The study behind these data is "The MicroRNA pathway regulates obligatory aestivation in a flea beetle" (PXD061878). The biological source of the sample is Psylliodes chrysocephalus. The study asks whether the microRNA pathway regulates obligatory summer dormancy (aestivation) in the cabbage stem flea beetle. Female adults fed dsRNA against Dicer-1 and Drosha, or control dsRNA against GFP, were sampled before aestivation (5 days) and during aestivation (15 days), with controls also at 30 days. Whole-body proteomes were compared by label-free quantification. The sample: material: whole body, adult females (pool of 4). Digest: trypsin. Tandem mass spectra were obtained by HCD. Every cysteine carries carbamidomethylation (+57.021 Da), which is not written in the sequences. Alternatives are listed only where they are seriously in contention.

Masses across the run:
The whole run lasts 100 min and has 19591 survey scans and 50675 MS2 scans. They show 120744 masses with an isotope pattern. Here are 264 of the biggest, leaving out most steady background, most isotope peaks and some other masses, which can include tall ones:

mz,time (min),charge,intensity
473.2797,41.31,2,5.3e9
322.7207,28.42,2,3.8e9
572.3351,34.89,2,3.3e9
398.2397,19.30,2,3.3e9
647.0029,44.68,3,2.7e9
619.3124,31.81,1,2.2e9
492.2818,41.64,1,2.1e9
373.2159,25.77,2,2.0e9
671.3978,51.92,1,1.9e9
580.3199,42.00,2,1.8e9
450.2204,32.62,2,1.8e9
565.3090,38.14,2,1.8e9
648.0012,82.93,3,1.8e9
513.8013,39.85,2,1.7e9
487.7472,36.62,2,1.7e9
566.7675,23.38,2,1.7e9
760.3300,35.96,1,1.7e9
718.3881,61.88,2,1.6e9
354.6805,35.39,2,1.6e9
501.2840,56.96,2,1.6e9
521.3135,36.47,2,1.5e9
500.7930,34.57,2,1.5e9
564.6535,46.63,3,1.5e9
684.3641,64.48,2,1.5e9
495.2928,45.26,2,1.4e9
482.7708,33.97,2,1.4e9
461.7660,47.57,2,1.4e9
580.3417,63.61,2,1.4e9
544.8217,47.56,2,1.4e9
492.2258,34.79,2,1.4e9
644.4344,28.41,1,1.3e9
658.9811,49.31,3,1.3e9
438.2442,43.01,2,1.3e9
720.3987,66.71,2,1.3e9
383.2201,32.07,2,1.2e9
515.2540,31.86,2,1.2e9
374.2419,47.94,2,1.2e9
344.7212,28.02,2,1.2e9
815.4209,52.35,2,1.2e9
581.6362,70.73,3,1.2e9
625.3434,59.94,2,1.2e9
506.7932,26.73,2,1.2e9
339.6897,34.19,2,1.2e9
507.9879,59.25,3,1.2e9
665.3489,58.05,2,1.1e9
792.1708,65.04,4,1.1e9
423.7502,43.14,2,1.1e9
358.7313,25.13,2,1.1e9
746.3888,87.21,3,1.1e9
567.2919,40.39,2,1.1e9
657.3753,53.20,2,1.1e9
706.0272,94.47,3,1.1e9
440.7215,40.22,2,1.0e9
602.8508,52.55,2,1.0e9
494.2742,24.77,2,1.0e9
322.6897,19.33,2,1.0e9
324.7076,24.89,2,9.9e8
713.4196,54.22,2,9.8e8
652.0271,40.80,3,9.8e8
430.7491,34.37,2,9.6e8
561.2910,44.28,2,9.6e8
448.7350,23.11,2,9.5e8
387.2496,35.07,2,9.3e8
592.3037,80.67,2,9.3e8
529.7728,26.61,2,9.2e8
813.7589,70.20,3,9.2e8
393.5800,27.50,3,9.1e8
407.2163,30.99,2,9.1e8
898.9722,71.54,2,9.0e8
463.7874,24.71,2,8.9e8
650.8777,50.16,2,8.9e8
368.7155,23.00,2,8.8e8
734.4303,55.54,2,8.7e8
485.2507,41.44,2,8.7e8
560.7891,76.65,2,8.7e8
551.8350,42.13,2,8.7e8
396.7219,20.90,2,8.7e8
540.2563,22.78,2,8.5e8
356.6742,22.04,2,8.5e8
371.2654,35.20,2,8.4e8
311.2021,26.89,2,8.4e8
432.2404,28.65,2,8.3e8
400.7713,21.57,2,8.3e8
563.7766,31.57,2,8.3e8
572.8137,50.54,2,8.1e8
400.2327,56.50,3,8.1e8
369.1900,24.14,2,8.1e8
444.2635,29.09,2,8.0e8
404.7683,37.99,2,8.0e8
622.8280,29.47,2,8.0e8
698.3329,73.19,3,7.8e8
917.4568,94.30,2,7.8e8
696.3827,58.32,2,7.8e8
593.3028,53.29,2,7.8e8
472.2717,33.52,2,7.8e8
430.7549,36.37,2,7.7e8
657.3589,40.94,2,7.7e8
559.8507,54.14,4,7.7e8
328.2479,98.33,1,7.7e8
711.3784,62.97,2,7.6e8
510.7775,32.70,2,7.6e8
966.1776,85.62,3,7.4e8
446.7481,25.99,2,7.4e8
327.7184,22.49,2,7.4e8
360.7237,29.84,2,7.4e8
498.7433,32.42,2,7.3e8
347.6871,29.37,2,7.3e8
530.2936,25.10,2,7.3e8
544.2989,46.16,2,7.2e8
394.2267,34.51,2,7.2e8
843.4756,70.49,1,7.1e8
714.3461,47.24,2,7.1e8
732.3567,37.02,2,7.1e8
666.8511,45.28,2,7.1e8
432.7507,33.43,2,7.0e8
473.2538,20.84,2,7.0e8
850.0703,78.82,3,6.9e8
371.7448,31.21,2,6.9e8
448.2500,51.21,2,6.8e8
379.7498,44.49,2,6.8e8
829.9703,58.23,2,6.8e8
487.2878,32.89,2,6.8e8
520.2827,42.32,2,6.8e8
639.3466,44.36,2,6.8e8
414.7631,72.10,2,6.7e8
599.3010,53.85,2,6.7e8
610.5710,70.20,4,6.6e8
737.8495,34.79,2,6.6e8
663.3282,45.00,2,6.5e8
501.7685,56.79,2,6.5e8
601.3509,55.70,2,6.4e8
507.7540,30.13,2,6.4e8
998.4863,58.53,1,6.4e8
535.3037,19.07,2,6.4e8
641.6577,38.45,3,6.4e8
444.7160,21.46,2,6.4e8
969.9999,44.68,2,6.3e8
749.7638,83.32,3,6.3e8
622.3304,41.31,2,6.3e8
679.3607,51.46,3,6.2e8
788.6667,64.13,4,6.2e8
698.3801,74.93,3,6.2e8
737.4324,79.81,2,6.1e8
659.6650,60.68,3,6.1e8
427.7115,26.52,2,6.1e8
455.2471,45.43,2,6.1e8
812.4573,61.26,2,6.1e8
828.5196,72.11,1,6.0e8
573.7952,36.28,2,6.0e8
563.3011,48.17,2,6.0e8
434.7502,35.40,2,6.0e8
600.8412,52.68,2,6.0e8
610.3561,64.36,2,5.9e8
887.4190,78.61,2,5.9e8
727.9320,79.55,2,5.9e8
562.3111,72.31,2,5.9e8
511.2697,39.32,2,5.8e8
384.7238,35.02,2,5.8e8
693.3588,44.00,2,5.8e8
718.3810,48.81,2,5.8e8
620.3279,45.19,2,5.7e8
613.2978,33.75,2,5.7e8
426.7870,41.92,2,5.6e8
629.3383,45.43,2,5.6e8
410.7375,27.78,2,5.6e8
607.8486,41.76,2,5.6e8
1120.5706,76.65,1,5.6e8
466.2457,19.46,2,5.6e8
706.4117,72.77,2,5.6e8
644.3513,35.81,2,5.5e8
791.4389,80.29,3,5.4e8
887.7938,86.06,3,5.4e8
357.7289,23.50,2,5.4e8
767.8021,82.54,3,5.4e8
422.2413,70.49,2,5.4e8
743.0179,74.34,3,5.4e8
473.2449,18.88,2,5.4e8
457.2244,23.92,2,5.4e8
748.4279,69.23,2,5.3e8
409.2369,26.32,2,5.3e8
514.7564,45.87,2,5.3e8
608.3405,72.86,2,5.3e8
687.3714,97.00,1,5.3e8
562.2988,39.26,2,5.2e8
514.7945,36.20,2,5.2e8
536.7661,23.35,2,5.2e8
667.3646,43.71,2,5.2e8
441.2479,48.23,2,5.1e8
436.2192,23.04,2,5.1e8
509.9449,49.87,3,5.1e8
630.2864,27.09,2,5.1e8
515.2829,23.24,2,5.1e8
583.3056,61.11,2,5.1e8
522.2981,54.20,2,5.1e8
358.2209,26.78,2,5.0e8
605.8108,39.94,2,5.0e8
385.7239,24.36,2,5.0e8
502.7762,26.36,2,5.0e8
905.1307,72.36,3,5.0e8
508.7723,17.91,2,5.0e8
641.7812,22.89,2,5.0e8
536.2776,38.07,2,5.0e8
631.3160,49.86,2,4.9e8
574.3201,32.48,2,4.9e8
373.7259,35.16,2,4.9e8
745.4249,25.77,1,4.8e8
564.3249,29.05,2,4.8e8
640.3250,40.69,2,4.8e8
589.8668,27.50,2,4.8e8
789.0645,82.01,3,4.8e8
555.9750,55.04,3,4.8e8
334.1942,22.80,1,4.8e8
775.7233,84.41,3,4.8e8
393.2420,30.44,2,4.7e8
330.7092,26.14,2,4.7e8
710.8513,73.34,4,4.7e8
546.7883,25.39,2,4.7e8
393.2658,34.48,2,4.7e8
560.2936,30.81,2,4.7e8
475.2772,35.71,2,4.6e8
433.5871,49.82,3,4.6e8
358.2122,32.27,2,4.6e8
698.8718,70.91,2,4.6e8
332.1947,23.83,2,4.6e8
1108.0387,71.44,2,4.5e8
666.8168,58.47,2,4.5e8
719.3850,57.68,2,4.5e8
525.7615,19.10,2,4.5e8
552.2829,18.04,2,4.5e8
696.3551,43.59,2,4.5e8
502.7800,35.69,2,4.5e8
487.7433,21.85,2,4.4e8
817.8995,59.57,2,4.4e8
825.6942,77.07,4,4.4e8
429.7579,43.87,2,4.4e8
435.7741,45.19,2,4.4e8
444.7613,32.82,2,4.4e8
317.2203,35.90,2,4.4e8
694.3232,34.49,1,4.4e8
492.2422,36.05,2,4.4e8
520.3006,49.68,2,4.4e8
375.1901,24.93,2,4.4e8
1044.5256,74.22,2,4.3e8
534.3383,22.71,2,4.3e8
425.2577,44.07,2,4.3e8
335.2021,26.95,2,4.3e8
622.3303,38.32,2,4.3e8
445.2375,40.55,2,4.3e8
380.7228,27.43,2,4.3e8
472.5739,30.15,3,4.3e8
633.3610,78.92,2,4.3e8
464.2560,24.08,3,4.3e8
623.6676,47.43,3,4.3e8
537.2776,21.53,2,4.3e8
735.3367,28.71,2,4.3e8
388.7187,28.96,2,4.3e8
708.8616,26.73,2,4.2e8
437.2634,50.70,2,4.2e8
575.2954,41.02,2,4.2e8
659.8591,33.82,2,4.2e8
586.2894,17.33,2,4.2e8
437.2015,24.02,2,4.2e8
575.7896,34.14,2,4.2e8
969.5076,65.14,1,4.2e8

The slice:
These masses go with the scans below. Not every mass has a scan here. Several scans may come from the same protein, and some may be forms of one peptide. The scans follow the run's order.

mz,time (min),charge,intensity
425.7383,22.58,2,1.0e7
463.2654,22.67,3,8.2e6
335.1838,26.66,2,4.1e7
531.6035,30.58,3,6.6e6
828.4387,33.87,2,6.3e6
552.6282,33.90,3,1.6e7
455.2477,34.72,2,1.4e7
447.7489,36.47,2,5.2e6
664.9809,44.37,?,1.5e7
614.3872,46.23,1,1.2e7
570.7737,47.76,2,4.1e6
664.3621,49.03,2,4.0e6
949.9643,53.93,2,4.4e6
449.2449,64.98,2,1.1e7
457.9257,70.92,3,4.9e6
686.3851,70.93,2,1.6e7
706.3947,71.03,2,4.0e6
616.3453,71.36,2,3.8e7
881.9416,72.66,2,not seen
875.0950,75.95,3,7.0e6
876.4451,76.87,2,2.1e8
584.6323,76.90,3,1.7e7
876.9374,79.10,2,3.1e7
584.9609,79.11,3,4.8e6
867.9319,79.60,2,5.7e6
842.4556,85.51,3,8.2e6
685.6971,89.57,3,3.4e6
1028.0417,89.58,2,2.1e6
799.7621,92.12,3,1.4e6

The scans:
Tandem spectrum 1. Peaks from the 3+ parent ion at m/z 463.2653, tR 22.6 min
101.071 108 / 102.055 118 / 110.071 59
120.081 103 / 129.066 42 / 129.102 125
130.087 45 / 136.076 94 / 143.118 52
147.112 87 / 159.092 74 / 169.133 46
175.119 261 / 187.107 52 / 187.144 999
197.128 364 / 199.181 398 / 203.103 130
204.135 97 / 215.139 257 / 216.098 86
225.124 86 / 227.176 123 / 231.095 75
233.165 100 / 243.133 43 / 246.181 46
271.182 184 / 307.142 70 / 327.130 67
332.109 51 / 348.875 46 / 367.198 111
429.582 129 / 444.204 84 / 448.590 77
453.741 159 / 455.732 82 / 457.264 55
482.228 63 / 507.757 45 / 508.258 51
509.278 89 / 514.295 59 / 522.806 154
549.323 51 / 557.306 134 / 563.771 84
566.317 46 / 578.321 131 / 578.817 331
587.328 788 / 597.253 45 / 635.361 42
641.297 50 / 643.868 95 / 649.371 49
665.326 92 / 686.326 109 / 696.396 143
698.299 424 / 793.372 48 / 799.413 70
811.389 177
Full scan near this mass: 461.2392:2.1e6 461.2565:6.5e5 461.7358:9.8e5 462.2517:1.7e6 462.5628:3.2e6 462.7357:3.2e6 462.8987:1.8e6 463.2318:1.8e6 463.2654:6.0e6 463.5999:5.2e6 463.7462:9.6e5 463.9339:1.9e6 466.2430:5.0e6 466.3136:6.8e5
Ions assigned:
* 102.055 = imm(E)
* 120.081 = imm(F)
* 175.119 = y1
* 187.144 = a2
* 197.128 = b2-18
* 215.139 = b2
* 225.124 = internal IE-18
* 243.133 = internal IE
* 271.182 = y4^2+
* 348.875 = y8^3+
* 429.582 = y10^3+
* 457.264 = precursor-18^3+
* 514.295 = y8-17^2+
* 522.806 = y8^2+
* 578.321 = y9-18^2+
* 578.817 = y9-17^2+
* 587.328 = y9^2+
* 635.361 = y10-17^2+
* 643.868 = y10^2+
Top hit: TIEAFREPLRR
Reliability: almost certain
Probable co-eluting peptide: LLTDDYGK, 2+, precursor 462.74. Ions: y1 147.112, y2 204.135, b2 227.176, y3 367.198, y4 482.228, y5 597.253, y6 698.299

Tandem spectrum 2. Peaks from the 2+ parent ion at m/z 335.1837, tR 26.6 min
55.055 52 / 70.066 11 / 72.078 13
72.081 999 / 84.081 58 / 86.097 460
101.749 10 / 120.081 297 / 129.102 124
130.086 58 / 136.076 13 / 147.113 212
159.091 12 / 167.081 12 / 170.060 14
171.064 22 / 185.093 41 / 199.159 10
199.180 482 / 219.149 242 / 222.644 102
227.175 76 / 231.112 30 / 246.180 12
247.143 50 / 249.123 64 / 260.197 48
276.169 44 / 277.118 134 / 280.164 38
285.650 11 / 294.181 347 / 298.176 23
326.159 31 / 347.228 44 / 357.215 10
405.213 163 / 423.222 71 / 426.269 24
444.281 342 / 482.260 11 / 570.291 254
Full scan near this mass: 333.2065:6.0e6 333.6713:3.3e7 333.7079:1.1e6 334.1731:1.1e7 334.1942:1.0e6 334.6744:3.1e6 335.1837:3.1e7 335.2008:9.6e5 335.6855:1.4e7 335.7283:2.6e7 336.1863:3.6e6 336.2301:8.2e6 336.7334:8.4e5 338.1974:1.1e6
Ions assigned: none
Top hit: no reliable match

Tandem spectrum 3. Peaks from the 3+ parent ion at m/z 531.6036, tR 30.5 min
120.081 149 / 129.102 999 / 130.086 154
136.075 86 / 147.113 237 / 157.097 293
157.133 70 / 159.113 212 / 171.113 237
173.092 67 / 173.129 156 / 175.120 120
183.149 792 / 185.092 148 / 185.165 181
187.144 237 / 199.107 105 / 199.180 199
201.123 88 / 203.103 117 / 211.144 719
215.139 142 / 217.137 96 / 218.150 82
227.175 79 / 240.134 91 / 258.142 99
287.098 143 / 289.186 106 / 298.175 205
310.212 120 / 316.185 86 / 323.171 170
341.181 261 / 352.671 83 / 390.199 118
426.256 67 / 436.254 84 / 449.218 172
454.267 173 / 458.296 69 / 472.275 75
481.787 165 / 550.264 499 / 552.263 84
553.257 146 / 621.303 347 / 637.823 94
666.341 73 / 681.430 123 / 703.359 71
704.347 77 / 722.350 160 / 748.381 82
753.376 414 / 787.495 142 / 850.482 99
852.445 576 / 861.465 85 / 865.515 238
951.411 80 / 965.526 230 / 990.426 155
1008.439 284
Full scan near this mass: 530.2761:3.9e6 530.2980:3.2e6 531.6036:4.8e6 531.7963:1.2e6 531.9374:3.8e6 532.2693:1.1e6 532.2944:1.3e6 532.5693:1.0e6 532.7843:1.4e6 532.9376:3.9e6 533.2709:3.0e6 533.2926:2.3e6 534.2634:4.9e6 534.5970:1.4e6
Ions assigned:
* 129.102 = a2
* 130.086 = y1-17
* 147.113 = y1
* 157.097 = b2
* 201.123 = y2-17
* 218.150 = y2
* 240.134 = b3-18
* 258.142 = b3
* 287.098 = internal GGGD
* 289.186 = y3
* 298.175 = internal TTI-18
* 316.185 = internal TTI
* 341.181 = b4-18
* 352.671 = y7-18^2+
* 449.218 = y4
* 454.267 = b5-18
* 472.275 = b5
* 550.264 = y5
* 552.263 = y12-18^2+
* 621.303 = y6
* 704.347 = y7-18
* 722.350 = y7
* 951.411 = y10
* 990.426 = y11-18
* 1008.439 = y11
Top hit: GVTTIIGGGDTATCAAK
Reliability: almost certain

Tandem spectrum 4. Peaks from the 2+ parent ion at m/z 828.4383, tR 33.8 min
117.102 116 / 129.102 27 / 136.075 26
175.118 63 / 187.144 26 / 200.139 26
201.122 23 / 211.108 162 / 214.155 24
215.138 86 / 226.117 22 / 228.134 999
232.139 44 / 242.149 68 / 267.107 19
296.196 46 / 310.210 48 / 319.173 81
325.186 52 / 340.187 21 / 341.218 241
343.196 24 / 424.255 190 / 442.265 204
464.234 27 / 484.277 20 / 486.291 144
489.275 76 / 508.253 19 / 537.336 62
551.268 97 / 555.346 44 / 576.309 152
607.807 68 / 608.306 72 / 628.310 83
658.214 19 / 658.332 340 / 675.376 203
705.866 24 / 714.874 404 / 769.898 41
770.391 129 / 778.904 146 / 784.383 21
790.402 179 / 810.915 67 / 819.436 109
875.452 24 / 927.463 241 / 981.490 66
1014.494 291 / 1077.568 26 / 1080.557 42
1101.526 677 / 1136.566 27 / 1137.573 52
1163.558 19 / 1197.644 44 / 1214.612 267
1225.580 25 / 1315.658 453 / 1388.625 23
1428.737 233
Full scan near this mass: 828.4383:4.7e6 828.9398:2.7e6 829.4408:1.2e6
Ions assigned:
* 175.118 = y1
* 187.144 = internal IT-28
* 200.139 = a2
* 201.122 = internal LS
* 211.108 = b2-17
* 214.155 = internal QI-28
* 215.138 = internal IT
* 228.134 = b2
* 232.139 = y2
* 242.149 = internal QI
* 319.173 = y3
* 325.186 = internal QIT-18
* 341.218 = b3
* 343.196 = internal QIT
* 424.255 = b4-18
* 442.265 = b4
* 464.234 = y9^2+
* 489.275 = y5
* 537.336 = b5-18
* 551.268 = y11^2+
* 555.346 = b5
* 576.309 = y6
* 607.807 = y12^2+
* 608.306 = y12^2+ isotope
* 658.332 = y13^2+
* 675.376 = y7
* 705.866 = y14-18^2+
* 714.874 = y14^2+
* 769.898 = y15-18^2+
* 770.391 = y15-17^2+
* 778.904 = y15^2+
* 790.402 = y8
* 819.436 = precursor-18^2+
* 927.463 = y9
* 981.490 = b9
* 1014.494 = y10
* 1080.557 = b10
* 1101.526 = y11
* 1214.612 = y12
* 1315.658 = y13
* 1428.737 = y14
Top hit: VQITLSSHDVSGLSGR
Reliability: almost certain

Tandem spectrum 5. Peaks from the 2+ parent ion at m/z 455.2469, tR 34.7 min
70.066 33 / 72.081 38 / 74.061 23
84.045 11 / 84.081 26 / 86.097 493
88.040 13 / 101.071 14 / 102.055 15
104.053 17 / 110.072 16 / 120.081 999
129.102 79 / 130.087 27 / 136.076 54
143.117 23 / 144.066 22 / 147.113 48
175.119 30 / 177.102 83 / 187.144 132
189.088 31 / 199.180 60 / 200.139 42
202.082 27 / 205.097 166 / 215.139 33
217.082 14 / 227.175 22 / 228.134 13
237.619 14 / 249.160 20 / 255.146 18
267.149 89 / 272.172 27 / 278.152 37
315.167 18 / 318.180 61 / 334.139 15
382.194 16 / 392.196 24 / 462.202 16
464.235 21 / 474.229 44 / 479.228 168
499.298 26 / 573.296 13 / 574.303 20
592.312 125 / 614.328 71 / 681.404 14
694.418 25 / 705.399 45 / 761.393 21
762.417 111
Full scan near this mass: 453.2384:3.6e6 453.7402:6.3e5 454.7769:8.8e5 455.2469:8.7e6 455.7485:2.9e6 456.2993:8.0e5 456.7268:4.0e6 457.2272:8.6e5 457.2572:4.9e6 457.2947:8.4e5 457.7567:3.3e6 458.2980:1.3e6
Ions assigned:
* 84.081 = imm(K-17)
* 86.097 = imm(L/I)
* 104.053 = imm(M)
* 120.081 = imm(F)
* 129.102 = y1-18
* 130.087 = y1-17
* 147.113 = y1
* 177.102 = a2
* 199.180 = internal LI-28
* 202.082 = internal SN
* 205.097 = b2
* 227.175 = internal LI
* 278.152 = y2
* 315.167 = internal ISN
* 318.180 = b3
* 392.196 = y3
* 462.202 = y4-17
* 479.228 = y4
* 574.303 = y5-18
* 592.312 = y5
* 614.328 = b6-18
* 705.399 = y6
* 762.417 = y7
Top hit: FGLISNMK
Reliability: almost certain

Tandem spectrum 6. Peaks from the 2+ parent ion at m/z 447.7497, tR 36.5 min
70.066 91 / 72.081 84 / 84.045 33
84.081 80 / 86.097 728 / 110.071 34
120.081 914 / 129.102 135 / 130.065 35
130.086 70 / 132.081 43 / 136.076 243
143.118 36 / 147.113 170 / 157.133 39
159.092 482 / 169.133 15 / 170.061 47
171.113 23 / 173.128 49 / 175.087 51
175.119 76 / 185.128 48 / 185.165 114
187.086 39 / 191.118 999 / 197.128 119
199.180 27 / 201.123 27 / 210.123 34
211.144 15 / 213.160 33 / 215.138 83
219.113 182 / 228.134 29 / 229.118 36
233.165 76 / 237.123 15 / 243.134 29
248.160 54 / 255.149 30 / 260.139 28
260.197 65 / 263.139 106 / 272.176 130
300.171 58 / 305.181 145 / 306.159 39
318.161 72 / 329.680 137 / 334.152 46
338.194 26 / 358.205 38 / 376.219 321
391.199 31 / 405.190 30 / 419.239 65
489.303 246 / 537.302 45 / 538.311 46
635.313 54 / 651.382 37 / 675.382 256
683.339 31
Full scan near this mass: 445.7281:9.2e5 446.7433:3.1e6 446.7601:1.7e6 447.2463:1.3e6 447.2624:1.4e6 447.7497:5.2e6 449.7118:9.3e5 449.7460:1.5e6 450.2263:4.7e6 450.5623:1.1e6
Ions assigned: none
Top hit: unidentified

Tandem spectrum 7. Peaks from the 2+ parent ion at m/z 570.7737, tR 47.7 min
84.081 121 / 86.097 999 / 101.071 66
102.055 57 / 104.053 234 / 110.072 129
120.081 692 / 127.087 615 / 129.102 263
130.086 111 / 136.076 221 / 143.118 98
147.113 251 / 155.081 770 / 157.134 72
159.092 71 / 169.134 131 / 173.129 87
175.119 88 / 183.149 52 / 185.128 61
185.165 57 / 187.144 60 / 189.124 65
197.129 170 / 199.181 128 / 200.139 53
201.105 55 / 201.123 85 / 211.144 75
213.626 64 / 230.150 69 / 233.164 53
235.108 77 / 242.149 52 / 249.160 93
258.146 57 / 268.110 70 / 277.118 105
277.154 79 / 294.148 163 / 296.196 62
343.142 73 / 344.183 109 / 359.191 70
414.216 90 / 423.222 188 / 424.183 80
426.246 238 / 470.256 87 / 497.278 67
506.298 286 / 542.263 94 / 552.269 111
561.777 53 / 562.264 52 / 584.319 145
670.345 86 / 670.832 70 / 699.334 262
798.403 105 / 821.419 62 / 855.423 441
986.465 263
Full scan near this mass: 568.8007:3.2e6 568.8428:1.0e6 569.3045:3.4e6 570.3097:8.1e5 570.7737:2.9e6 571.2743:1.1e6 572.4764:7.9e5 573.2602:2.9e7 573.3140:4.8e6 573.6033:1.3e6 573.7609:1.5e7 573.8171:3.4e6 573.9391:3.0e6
Ions assigned:
* 84.081 = imm(K-17)
* 102.055 = imm(E)
* 104.053 = imm(M)
* 120.081 = imm(F)
* 127.087 = a2
* 129.102 = y1-18
* 130.086 = y1-17
* 147.113 = y1
* 155.081 = b2
* 258.146 = y2-18
* 268.110 = b3-18
* 277.118 = internal FE
* 343.142 = b4
* 423.222 = y3
* 424.183 = internal FEF
* 542.263 = y9^2+
* 552.269 = y4
* 562.264 = precursor-17^2+
* 699.334 = y5
* 798.403 = y6
* 855.423 = y7
* 986.465 = y8
Top hit: GPMGVFEFEK
Reliability: almost certain

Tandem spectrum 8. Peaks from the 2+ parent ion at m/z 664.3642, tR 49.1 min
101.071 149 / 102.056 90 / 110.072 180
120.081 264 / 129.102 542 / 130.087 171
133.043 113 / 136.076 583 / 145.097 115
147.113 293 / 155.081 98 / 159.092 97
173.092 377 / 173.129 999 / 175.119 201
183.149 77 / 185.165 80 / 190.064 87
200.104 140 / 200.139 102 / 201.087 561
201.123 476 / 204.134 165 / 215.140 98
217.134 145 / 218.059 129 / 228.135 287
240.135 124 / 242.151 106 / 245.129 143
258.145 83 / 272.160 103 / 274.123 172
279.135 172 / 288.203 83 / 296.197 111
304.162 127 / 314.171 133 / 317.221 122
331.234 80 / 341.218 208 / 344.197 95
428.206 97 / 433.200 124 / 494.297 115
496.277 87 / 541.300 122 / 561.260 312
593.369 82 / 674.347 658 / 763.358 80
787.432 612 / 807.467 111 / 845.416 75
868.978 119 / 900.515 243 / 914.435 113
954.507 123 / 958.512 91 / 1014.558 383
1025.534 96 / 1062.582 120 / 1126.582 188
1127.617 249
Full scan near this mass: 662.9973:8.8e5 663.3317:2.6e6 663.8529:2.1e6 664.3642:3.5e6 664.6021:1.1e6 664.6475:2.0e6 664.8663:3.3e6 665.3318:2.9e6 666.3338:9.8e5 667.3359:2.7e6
Ions assigned:
* 101.071 = imm(Q)
* 102.056 = imm(E)
* 173.092 = a2
* 175.119 = y1
* 201.087 = b2
* 304.162 = y2
* 314.171 = b3
* 341.218 = internal LNL
* 433.200 = y3
* 541.300 = b5
* 561.260 = y4
* 674.347 = y5
* 787.432 = y6
* 900.515 = y7
* 1014.558 = y8
Top hit: AELNLLLQEER
Reliability: almost certain

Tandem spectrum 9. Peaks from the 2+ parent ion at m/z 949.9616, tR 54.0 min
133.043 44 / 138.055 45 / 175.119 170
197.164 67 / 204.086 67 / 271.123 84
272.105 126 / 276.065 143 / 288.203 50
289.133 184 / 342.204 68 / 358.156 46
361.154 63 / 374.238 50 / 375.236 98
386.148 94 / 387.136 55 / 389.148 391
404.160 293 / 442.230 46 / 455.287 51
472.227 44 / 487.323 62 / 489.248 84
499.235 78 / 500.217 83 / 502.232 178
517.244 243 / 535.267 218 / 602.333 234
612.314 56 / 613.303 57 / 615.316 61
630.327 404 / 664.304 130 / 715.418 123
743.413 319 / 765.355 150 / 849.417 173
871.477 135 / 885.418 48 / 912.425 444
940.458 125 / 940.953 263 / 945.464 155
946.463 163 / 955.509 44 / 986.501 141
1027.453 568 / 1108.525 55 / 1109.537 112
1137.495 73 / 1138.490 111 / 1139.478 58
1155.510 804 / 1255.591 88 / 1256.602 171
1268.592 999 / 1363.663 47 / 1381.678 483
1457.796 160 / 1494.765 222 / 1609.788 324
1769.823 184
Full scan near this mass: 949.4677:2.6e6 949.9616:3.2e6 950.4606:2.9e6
Ions assigned: none
Top hit: not identified

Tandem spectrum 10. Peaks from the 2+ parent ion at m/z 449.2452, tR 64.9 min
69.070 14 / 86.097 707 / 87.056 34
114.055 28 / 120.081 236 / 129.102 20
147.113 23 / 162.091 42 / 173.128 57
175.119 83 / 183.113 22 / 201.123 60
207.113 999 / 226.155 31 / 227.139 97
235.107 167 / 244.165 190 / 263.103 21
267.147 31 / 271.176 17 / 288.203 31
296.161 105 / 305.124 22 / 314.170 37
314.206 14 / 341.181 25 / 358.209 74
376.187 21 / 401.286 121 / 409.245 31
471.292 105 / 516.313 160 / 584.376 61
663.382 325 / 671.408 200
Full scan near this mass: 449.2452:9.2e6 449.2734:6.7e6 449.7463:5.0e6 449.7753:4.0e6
Ions assigned:
* 86.097 = imm(L/I)
* 120.081 = imm(F)
* 175.119 = y1
* 207.113 = a2
* 235.107 = b2
* 263.103 = internal FD
* 271.176 = y2-17
* 288.203 = y2
* 376.187 = internal FDL
* 401.286 = y3
* 516.313 = y4
* 663.382 = y5
Top hit: SFFDLIR
Reliability: almost certain

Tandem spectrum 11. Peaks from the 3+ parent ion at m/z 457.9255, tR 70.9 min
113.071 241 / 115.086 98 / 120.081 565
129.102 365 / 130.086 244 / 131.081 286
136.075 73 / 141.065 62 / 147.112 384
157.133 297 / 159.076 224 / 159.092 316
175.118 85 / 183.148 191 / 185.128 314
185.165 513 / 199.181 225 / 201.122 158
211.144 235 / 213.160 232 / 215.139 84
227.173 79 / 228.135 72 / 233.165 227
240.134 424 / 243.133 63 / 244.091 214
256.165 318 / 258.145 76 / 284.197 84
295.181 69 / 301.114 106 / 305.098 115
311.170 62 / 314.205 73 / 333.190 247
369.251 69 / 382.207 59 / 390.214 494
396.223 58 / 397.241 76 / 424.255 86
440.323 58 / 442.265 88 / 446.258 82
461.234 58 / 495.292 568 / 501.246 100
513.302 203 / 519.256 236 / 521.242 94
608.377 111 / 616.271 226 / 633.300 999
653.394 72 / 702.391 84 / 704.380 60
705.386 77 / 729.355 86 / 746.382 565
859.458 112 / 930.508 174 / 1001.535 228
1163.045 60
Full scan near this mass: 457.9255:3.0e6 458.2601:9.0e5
Ions assigned:
* 129.102 = y1-18
* 130.086 = y1-17
* 131.081 = a2
* 141.065 = b2-18
* 147.112 = y1
* 157.133 = internal LA-28
* 159.076 = b2
* 159.092 = imm(W)
* 185.128 = internal LA
* 185.165 = internal VL-28
* 199.181 = internal LL-28
* 201.122 = internal TV
* 213.160 = internal VL
* 227.173 = internal LL
* 228.135 = internal LN
* 240.134 = b3-18
* 244.091 = internal NE
* 256.165 = internal LAA
* 258.145 = b3
* 284.197 = internal VLA
* 301.114 = internal NEG
* 314.205 = internal TVL
* 333.190 = y2
* 369.251 = internal LAAL
* 390.214 = y3
* 424.255 = b5-18
* 442.265 = b5
* 495.292 = b6-18
* 501.246 = y4-18
* 513.302 = b6
* 519.256 = y4
* 608.377 = b7-18
* 616.271 = y5-17
* 633.300 = y5
* 729.355 = y6-17
* 746.382 = y6
* 859.458 = y7
* 930.508 = y8
* 1001.535 = y9
Top hit: GTVLAALLNEGWK
Reliability: almost certain

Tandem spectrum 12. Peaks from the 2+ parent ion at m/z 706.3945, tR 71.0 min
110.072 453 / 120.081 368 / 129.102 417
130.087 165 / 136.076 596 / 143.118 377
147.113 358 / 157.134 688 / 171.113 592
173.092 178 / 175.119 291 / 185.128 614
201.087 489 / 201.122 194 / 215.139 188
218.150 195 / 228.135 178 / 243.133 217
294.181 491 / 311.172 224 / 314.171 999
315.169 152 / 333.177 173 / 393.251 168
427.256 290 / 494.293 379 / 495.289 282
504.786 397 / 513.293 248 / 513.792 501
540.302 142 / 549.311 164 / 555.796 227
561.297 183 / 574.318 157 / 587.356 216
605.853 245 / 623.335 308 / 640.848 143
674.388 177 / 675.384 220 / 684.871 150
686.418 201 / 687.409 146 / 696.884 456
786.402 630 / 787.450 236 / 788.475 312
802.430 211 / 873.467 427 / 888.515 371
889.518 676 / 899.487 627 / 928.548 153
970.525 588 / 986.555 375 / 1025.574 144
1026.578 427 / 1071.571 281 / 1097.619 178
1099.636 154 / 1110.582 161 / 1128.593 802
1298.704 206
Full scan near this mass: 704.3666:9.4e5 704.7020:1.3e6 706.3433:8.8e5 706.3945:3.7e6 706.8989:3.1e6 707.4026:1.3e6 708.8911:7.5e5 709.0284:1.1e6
Ions assigned:
* 120.081 = imm(F)
* 129.102 = y1-18
* 130.087 = y1-17
* 136.076 = imm(Y)
* 143.118 = a2
* 147.113 = y1
* 171.113 = b2
* 228.135 = internal GLG
* 294.181 = y2
* 393.251 = y3
* 494.293 = y4
* 495.289 = b6-18
* 555.796 = y10-18^2+
* 623.335 = y5
* 640.848 = y12-18^2+
* 786.402 = y6
* 899.487 = y7
* 970.525 = y8
* 1071.571 = y9
* 1110.582 = y10-18
* 1128.593 = y10
* 1298.704 = y12
Top hit: LGLGTALYETVFK
Reliability: almost certain

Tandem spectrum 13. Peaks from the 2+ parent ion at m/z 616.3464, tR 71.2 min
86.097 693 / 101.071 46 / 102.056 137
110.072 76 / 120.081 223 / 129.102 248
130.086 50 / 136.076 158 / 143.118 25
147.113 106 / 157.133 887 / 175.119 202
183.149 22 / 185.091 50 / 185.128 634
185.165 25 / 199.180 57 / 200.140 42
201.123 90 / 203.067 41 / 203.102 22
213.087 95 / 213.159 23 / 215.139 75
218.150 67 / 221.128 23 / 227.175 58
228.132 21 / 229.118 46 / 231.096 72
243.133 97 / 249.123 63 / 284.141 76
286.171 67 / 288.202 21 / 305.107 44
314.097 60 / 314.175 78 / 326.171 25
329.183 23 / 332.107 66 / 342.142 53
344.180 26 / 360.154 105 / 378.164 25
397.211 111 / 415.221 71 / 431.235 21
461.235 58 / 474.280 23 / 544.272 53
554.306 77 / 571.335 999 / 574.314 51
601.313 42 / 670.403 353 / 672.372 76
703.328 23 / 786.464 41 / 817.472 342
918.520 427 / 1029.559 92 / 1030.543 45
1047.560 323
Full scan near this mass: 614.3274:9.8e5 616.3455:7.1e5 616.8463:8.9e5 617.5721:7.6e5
Ions assigned:
* 86.097 = imm(L/I)
* 102.056 = imm(E)
* 120.081 = imm(F)
* 175.119 = y1
* 215.139 = b2
* 288.202 = y2
* 326.171 = b3-18
* 344.180 = b3
* 397.211 = b4-18
* 415.221 = b4
* 544.272 = b5-18
* 670.403 = y5
* 817.472 = y6
Top hit: TIEAFREPLR
Reliability: highly likely

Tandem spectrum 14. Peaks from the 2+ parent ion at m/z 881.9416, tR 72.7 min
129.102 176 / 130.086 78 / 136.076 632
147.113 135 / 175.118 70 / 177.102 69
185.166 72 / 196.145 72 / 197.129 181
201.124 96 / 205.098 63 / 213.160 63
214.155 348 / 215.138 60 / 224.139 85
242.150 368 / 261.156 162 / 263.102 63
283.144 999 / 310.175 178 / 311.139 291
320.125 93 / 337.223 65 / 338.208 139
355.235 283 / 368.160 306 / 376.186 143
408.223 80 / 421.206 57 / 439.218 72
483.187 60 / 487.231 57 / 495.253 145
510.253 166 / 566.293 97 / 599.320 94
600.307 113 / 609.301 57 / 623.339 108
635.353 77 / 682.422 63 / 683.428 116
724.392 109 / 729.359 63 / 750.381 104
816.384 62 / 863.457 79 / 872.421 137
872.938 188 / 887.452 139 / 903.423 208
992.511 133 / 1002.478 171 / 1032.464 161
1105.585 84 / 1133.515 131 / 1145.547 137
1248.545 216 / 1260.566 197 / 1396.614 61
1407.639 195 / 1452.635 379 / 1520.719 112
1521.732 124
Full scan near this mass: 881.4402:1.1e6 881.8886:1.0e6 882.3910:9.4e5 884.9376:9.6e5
Ions assigned:
* 129.102 = y1-18
* 130.086 = y1-17
* 136.076 = imm(Y)
* 147.113 = y1
* 214.155 = a2
* 224.139 = b2-18
* 242.150 = b2
* 261.156 = y2
* 263.102 = internal FD
* 337.223 = b3-18
* 338.208 = b3-17
* 355.235 = b3
* 376.186 = internal LFD
* 408.223 = y3
* 495.253 = y4
* 566.293 = y5
* 599.320 = b5-18
* 600.307 = b5-17
* 729.359 = y6
* 816.384 = y7
* 872.421 = precursor-18^2+
* 903.423 = y8
* 1032.464 = y9
* 1145.547 = y10
* 1260.566 = y11
* 1407.639 = y12
* 1520.719 = y13
* 1521.732 = y13 isotope
Top hit: QLLFDLESSYASFNK with an M+1 precursor
Reliability: almost certain

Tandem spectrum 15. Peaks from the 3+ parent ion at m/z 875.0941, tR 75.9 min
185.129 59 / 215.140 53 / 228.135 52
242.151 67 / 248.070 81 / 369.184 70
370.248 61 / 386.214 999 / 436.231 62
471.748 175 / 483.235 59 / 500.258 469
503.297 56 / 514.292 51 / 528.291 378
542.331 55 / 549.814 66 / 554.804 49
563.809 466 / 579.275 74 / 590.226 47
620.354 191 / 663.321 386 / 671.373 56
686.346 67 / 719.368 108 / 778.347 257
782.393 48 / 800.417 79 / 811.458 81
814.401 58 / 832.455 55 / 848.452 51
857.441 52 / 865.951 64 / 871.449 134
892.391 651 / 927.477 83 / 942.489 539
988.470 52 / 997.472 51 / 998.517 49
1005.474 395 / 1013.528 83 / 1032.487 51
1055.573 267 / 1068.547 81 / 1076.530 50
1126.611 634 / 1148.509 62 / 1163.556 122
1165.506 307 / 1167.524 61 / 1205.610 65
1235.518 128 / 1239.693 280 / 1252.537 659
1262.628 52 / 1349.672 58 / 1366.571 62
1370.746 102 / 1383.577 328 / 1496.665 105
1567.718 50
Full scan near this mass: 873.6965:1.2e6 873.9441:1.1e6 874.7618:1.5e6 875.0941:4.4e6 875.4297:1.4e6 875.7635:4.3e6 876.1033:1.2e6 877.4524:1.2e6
Ions assigned:
* 503.297 = y4
* 686.346 = b6
* 719.368 = y6
* 832.455 = y7
* 1076.530 = y9
* 1163.556 = y10
* 1262.628 = y11
Top hit: VSEWLATLNSMQVSDELSESQIR with an M+1 precursor
Reliability: more likely than not
Other contenders: VSEWLATLN[Deamidated]SMQVSDELSESQIR, less likely
Deamidation and a 13C precursor both add about 1 Da.

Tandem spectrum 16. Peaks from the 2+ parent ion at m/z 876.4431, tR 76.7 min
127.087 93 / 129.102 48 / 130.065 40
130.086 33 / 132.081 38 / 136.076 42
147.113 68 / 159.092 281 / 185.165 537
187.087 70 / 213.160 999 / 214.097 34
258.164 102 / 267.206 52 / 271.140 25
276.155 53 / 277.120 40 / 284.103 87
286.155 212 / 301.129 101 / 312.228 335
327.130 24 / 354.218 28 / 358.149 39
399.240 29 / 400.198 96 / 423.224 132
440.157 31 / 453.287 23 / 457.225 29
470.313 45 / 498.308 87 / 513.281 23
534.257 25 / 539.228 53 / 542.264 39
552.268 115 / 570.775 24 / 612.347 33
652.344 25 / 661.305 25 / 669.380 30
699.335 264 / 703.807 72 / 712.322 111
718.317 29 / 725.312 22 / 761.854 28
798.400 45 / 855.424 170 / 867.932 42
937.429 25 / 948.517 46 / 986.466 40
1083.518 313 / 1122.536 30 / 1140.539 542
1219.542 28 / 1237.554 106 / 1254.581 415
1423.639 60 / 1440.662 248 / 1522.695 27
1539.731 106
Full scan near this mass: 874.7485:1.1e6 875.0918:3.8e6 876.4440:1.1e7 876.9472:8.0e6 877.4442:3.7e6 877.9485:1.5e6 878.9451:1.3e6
Against scan 7, this peptide measures about 611.34 Da heavier. Recurring here: that scan's y1, y3, y4, y5, y6, y7, y8 and y9^2+.
Ions assigned:
* 129.102 = y1-18
* 130.086 = y1-17
* 147.113 = y1
* 159.092 = imm(W)
* 185.165 = a2
* 213.160 = b2
* 276.155 = y2
* 277.120 = internal FE
* 286.155 = internal VW
* 301.129 = internal WN
* 312.228 = b3
* 358.149 = internal WNG
* 399.240 = internal IVW
* 400.198 = internal VWN
* 423.224 = y3
* 470.313 = a4
* 498.308 = b4
* 513.281 = internal IVWN
* 534.257 = y4-18
* 542.264 = y9^2+
* 552.268 = y4
* 570.775 = y10^2+
* 612.347 = b5
* 652.344 = b6-17
* 661.305 = internal PMGVFE
* 699.335 = y5
* 712.322 = y12-17^2+
* 761.854 = y13-17^2+
* 798.400 = y6
* 855.424 = y7
* 867.932 = precursor-17^2+
* 986.466 = y8
* 1083.518 = y9
* 1122.536 = y10-18
* 1140.539 = y10
* 1237.554 = y11-17
* 1254.581 = y11
* 1423.639 = y12-17
* 1440.662 = y12
* 1522.695 = y13-17
* 1539.731 = y13
Top hit: VIVWNGPMGVFEFEK
Reliability: almost certain

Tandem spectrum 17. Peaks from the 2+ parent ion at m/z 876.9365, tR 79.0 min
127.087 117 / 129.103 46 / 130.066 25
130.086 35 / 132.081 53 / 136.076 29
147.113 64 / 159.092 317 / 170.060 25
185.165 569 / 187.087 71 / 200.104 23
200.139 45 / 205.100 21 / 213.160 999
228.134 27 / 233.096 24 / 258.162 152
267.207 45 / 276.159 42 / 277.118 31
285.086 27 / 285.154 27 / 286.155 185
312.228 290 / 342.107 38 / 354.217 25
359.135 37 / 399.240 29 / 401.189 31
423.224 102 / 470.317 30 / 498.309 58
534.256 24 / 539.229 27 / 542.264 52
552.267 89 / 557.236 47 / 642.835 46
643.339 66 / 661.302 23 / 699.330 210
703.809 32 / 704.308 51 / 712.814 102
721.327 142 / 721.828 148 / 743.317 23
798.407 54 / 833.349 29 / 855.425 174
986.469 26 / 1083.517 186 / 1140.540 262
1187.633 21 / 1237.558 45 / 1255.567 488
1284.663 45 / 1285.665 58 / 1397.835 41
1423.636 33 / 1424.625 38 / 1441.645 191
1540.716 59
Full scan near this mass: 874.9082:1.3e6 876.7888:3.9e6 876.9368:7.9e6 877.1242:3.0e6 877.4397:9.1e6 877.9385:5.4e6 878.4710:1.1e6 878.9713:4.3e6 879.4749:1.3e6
Relative to scan 16, this peptide measures about 0.99 Da heavier. Shared peaks include that scan's y4, y5, y6, y7, y8, y9, y9^2+ and y10. Moved by the same mass: that scan's y11 to 1255.567, y12 to 1441.645, y13 to 1540.716.
Ions assigned:
* 129.103 = y1-18
* 130.086 = y1-17
* 147.113 = y1
* 159.092 = imm(W)
* 185.165 = a2
* 213.160 = b2
* 258.162 = internal VW-28
* 276.159 = y2
* 277.118 = internal FE
* 286.155 = internal VW
* 312.228 = b3
* 359.135 = internal WN[Deamidated]G
* 399.240 = internal IVW
* 423.224 = y3
* 470.317 = a4
* 498.309 = b4
* 534.256 = y4-18
* 542.264 = y9^2+
* 552.267 = y4
* 661.302 = internal PMGVFE
* 699.330 = y5
* 712.814 = y12-17^2+
* 721.327 = y12^2+
* 721.828 = y12^2+ isotope
* 798.407 = y6
* 855.425 = y7
* 986.469 = y8
* 1083.517 = y9
* 1140.540 = y10
* 1237.558 = y11-18
* 1255.567 = y11
* 1423.636 = y12-18
* 1424.625 = y12-17
* 1441.645 = y12
* 1540.716 = y13
Top hit: VIVWN[Deamidated]GPMGVFEFEK
Reliability: almost certain

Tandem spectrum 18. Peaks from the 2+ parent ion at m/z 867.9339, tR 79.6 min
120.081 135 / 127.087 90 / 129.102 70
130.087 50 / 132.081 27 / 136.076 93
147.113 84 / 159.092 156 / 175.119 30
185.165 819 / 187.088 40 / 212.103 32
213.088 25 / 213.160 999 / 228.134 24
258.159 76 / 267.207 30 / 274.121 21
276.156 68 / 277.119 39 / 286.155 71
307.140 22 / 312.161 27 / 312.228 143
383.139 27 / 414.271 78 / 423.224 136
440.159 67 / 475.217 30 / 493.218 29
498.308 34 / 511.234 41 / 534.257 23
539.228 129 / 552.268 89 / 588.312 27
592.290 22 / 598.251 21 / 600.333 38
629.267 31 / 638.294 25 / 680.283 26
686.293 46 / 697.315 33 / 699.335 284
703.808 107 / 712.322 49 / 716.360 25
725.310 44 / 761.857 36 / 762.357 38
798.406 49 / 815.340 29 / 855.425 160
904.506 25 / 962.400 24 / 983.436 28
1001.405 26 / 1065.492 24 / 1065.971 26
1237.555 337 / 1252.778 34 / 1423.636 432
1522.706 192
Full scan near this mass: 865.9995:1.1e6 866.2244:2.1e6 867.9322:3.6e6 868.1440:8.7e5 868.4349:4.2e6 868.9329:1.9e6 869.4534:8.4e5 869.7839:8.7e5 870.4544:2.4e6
Against scan 16, the neutral mass is about 17.02 Da lighter. Recurring here: that scan's b4, y1, y2, y3, y4, y5, y6 and y7. Moved by the same mass: that scan's y11 to 1237.555, y12 to 1423.636, y13 to 1522.706.
Ions assigned:
* 120.081 = imm(F)
* 129.102 = y1-18
* 130.087 = y1-17
* 147.113 = y1
* 159.092 = imm(W)
* 185.165 = a2
* 213.160 = b2
* 258.159 = internal VW-28
* 276.156 = y2
* 277.119 = internal FE
* 286.155 = internal VW
* 312.228 = b3
* 383.139 = internal N[Ammonia-loss]GPM
* 423.224 = y3
* 498.308 = b4
* 534.257 = y4-18
* 552.268 = y4
* 699.335 = y5
* 703.808 = y12-17^2+
* 712.322 = y12^2+
* 761.857 = y13^2+
* 762.357 = y13^2+ isotope
* 798.406 = y6
* 855.425 = y7
* 1237.555 = y11
* 1423.636 = y12
* 1522.706 = y13
Top hit: VIVWN[Ammonia-loss]GPMGVFEFEK
Reliability: more likely than not

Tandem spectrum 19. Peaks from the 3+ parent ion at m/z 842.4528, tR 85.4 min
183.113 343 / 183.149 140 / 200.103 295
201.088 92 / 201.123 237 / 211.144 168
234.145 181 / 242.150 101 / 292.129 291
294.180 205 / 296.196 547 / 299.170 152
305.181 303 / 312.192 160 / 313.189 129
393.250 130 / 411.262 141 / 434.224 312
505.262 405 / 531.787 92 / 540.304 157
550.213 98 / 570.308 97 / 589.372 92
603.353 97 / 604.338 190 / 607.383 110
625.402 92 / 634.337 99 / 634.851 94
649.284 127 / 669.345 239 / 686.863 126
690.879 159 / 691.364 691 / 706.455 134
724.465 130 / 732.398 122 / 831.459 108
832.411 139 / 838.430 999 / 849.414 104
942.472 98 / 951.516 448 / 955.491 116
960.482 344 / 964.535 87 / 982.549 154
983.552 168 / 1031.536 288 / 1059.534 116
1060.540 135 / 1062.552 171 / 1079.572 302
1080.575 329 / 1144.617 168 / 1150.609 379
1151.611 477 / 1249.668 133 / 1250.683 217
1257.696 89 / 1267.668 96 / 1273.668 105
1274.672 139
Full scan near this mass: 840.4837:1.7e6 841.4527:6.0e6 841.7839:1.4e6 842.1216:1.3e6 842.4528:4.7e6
Ions assigned:
* 211.144 = b2-17
* 570.308 = b10^2+
* 603.353 = y5
* 634.337 = b11^2+
* 690.879 = b12^2+
* 732.398 = y6
* 831.459 = y7
* 942.472 = y8-18
* 955.491 = b8
* 960.482 = y8
* 1031.536 = y9
* 1060.540 = b19-17^2+
* 1144.617 = y10
* 1249.668 = b11-18
* 1257.696 = y11
* 1267.668 = b11
Top hit: KVEQDINQLAQLLAEVESQLQK with an M+1 precursor
Reliability: highly likely

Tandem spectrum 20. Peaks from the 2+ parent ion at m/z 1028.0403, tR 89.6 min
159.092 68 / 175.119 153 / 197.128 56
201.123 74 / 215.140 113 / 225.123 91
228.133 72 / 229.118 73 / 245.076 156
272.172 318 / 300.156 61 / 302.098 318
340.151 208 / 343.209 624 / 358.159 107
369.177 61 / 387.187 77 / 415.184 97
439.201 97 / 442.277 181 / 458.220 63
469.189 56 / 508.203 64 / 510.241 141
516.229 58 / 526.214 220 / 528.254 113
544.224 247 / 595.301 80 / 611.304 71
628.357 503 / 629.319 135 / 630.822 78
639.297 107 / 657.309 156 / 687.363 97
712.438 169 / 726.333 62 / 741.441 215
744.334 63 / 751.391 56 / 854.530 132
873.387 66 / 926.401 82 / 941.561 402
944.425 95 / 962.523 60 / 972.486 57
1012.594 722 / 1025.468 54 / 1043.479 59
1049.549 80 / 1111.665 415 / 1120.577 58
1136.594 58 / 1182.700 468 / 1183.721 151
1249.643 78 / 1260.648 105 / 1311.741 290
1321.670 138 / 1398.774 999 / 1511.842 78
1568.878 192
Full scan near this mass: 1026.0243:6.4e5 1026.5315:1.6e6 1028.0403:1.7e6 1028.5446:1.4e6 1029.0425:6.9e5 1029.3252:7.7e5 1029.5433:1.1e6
Ions assigned:
* 159.092 = imm(W)
* 175.119 = y1
* 201.123 = internal IS
* 215.140 = a2
* 225.123 = b2-18
* 229.118 = internal LD
* 245.076 = internal DE
* 272.172 = y2
* 300.156 = internal EGI
* 302.098 = internal DEG
* 340.151 = b3-18
* 343.209 = y3
* 358.159 = b3
* 387.187 = internal EGIS
* 415.184 = internal LDEG
* 442.277 = y4
* 469.189 = b4-18
* 516.229 = a5
* 526.214 = b5-18
* 544.224 = b5
* 628.357 = y5
* 629.319 = a6
* 639.297 = b6-18
* 657.309 = b6
* 726.333 = b7-18
* 741.441 = y6
* 744.334 = b7
* 854.530 = y7
* 873.387 = b8
* 926.401 = b9-18
* 941.561 = y8
* 944.425 = b9
* 1012.594 = y9
* 1025.468 = b10-18
* 1043.479 = b10
* 1111.665 = y10
* 1182.700 = y11
* 1311.741 = y12
* 1398.774 = y13
* 1568.878 = y15
Top hit: ELDEGISEAVASLIWVAPR
Reliability: almost certain

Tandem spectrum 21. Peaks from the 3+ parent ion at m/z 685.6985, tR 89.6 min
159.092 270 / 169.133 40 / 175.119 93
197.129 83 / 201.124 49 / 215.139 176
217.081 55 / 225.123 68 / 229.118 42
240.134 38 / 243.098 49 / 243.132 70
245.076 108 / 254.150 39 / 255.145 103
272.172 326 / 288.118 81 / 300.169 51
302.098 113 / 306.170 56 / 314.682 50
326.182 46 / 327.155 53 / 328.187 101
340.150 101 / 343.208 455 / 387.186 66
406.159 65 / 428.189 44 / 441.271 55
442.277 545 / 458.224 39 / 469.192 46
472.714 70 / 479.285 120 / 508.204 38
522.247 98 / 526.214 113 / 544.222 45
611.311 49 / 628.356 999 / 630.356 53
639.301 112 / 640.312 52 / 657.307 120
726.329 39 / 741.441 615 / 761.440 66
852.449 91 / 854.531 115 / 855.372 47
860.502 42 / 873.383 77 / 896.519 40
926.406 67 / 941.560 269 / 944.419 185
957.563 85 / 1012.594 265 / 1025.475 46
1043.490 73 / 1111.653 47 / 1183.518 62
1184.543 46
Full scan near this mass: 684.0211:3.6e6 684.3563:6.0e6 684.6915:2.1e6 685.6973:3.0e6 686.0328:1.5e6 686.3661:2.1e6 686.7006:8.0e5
The same neutral mass as scan 20, at another charge and at about the same time. The peaks in common include that scan's y3, y4, y5, y6, y7, y8, y9 and y10.
Ions assigned:
* 159.092 = imm(W)
* 175.119 = y1
* 201.124 = internal IS
* 215.139 = a2
* 217.081 = internal SE
* 225.123 = b2-18
* 229.118 = internal LD
* 243.132 = b2
* 245.076 = internal DE
* 255.145 = y2-17
* 272.172 = y2
* 288.118 = internal SEA
* 300.169 = internal IW
* 302.098 = internal DEG
* 306.170 = y5-17^2+
* 314.682 = y5^2+
* 326.182 = y3-17
* 340.150 = b3-18
* 343.208 = y3
* 387.186 = internal EGIS
* 442.277 = y4
* 469.192 = b4-18
* 526.214 = b5-18
* 544.222 = b5
* 628.356 = y5
* 639.301 = b6-18
* 657.307 = b6
* 726.329 = b7-18
* 741.441 = y6
* 854.531 = y7
* 855.372 = b8-18
* 873.383 = b8
* 926.406 = b9-18
* 941.560 = y8
* 944.419 = b9
* 1012.594 = y9
* 1025.475 = b10-18
* 1043.490 = b10
* 1111.653 = y10
Top hit: ELDEGISEAVASLIWVAPR
Reliability: almost certain

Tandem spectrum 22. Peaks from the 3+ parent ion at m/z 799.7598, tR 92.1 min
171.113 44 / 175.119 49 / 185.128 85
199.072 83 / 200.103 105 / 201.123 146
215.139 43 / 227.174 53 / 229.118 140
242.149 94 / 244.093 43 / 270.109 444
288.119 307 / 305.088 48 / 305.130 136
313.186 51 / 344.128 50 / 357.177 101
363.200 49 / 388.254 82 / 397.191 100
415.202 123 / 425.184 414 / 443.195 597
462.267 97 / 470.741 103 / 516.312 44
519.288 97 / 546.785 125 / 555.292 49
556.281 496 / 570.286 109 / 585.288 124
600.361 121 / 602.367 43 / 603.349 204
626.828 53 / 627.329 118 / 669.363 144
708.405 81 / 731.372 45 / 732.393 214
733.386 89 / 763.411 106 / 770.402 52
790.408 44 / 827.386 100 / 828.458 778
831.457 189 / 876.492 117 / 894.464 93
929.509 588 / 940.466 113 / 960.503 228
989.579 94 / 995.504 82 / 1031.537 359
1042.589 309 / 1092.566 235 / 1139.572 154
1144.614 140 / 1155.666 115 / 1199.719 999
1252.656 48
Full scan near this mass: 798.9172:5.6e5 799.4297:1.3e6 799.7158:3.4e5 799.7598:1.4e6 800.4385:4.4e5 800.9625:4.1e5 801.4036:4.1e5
Ions assigned:
* 201.123 = a2
* 229.118 = b2
* 313.186 = internal QLA
* 357.177 = b3
* 388.254 = y3
* 516.312 = y4
* 585.288 = b5
* 603.349 = y5
* 732.393 = y6
* 827.386 = b7
* 831.457 = y7
* 940.466 = b8
* 960.503 = y8
* 1031.537 = y9
* 1139.572 = b10
* 1144.614 = y10
* 1252.656 = b11
Top hit: VEQDINQLAQLLAEVESQLQK with an M+1 precursor
Reliability: almost certain

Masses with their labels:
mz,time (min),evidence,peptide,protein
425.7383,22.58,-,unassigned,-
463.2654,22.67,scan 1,TIEAFREPLRR,Phosphoglycerate kinase (A0A9P0D9P9)
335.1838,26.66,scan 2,unassigned,-
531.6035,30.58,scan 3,GVTTIIGGGDTATCAAK,Phosphoglycerate kinase (A0A9P0D9P9)
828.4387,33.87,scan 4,VQITLSSHDVSGLSGR,4a-hydroxytetrahydrobiopterin dehydratase (A0A9P0D1Y1)
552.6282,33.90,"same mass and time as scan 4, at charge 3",VQITLSSHDVSGLSGR,4a-hydroxytetrahydrobiopterin dehydratase (A0A9P0D1Y1)
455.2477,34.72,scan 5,FGLISNMK,IST1 homolog (A0A9P0GAC5)
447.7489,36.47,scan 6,unassigned,-
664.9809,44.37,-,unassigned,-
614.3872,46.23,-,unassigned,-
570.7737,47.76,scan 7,GPMGVFEFEK,Phosphoglycerate kinase (A0A9P0D9P9)
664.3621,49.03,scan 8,AELNLLLQEER,ADP-ribosylation factor-like protein 2 (A0A9P0CZP5)
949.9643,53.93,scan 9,unassigned,-
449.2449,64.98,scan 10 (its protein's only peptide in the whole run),SFFDLIR,Thioredoxin domain-containing protein 9 (A0A9P0D834) (rests on one peptide)
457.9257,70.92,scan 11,GTVLAALLNEGWK,4a-hydroxytetrahydrobiopterin dehydratase (A0A9P0D1Y1)
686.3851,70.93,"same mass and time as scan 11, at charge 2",GTVLAALLNEGWK,4a-hydroxytetrahydrobiopterin dehydratase (A0A9P0D1Y1)
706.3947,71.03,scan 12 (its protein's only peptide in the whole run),LGLGTALYETVFK,histone acetyltransferase (A0A9P0DFV9) (rests on one peptide)
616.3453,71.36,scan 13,TIEAFREPLR,Phosphoglycerate kinase (A0A9P0D9P9)
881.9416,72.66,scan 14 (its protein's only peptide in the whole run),QLLFDLESSYASFNK with an M+1 precursor,Vacuolar protein sorting-associated protein 28 homolog (A0A9P0GJD0) (rests on one peptide)
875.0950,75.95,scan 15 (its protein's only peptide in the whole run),VSEWLATLNSMQVSDELSESQIR with an M+1 precursor (uncertain),"Vacuolar protein sorting-associated protein 28 homolog (A0A9P0GJD0), if the peptide is right (rests on one peptide)"
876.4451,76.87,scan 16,VIVWNGPMGVFEFEK,Phosphoglycerate kinase (A0A9P0D9P9)
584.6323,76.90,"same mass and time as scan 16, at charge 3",VIVWNGPMGVFEFEK,Phosphoglycerate kinase (A0A9P0D9P9)
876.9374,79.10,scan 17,VIVWN[Deamidated]GPMGVFEFEK,Phosphoglycerate kinase (A0A9P0D9P9)
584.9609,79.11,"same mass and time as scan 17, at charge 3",VIVWN[Deamidated]GPMGVFEFEK,Phosphoglycerate kinase (A0A9P0D9P9)
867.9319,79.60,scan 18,VIVWN[Ammonia-loss]GPMGVFEFEK (uncertain),"Phosphoglycerate kinase (A0A9P0D9P9), if the peptide is right"
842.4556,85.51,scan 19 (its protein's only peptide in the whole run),KVEQDINQLAQLLAEVESQLQK with an M+1 precursor,Nucleoporin p58/p45 (A0A9P0D8Z7) (rests on one peptide)
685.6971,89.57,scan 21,ELDEGISEAVASLIWVAPR,IST1 homolog (A0A9P0GAC5)
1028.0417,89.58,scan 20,ELDEGISEAVASLIWVAPR,IST1 homolog (A0A9P0GAC5)
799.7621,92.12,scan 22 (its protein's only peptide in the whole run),VEQDINQLAQLLAEVESQLQK with an M+1 precursor,Nucleoporin p58/p45 (A0A9P0D8Z7) (rests on one peptide)

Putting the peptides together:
- Scans 1, 3, 7, 13, 16 and 17: 5 peptides of Phosphoglycerate kinase (PSYICH_LOCUS11783, A0A9P0D9P9). These scans cover residues 347-357, 360-374 and 393-409 of its 444 residues. Scan 18 may belong here too.
- Scans 4 and 11: 2 peptides of 4a-hydroxytetrahydrobiopterin dehydratase (PSYICH_LOCUS11305, A0A9P0D1Y1). These scans cover residues 70-82 and 129-144 of its 161 residues.
- Scans 5, 20 and 21: 2 peptides of IST1 homolog (PSYICH_LOCUS7386, A0A9P0GAC5). These scans cover residues 83-109 of its 380 residues.
- Scans 19 and 22: 2 peptides of Nucleoporin p58/p45 (PSYICH_LOCUS12075, A0A9P0D8Z7). These scans cover residues 371-392 of its 630 residues.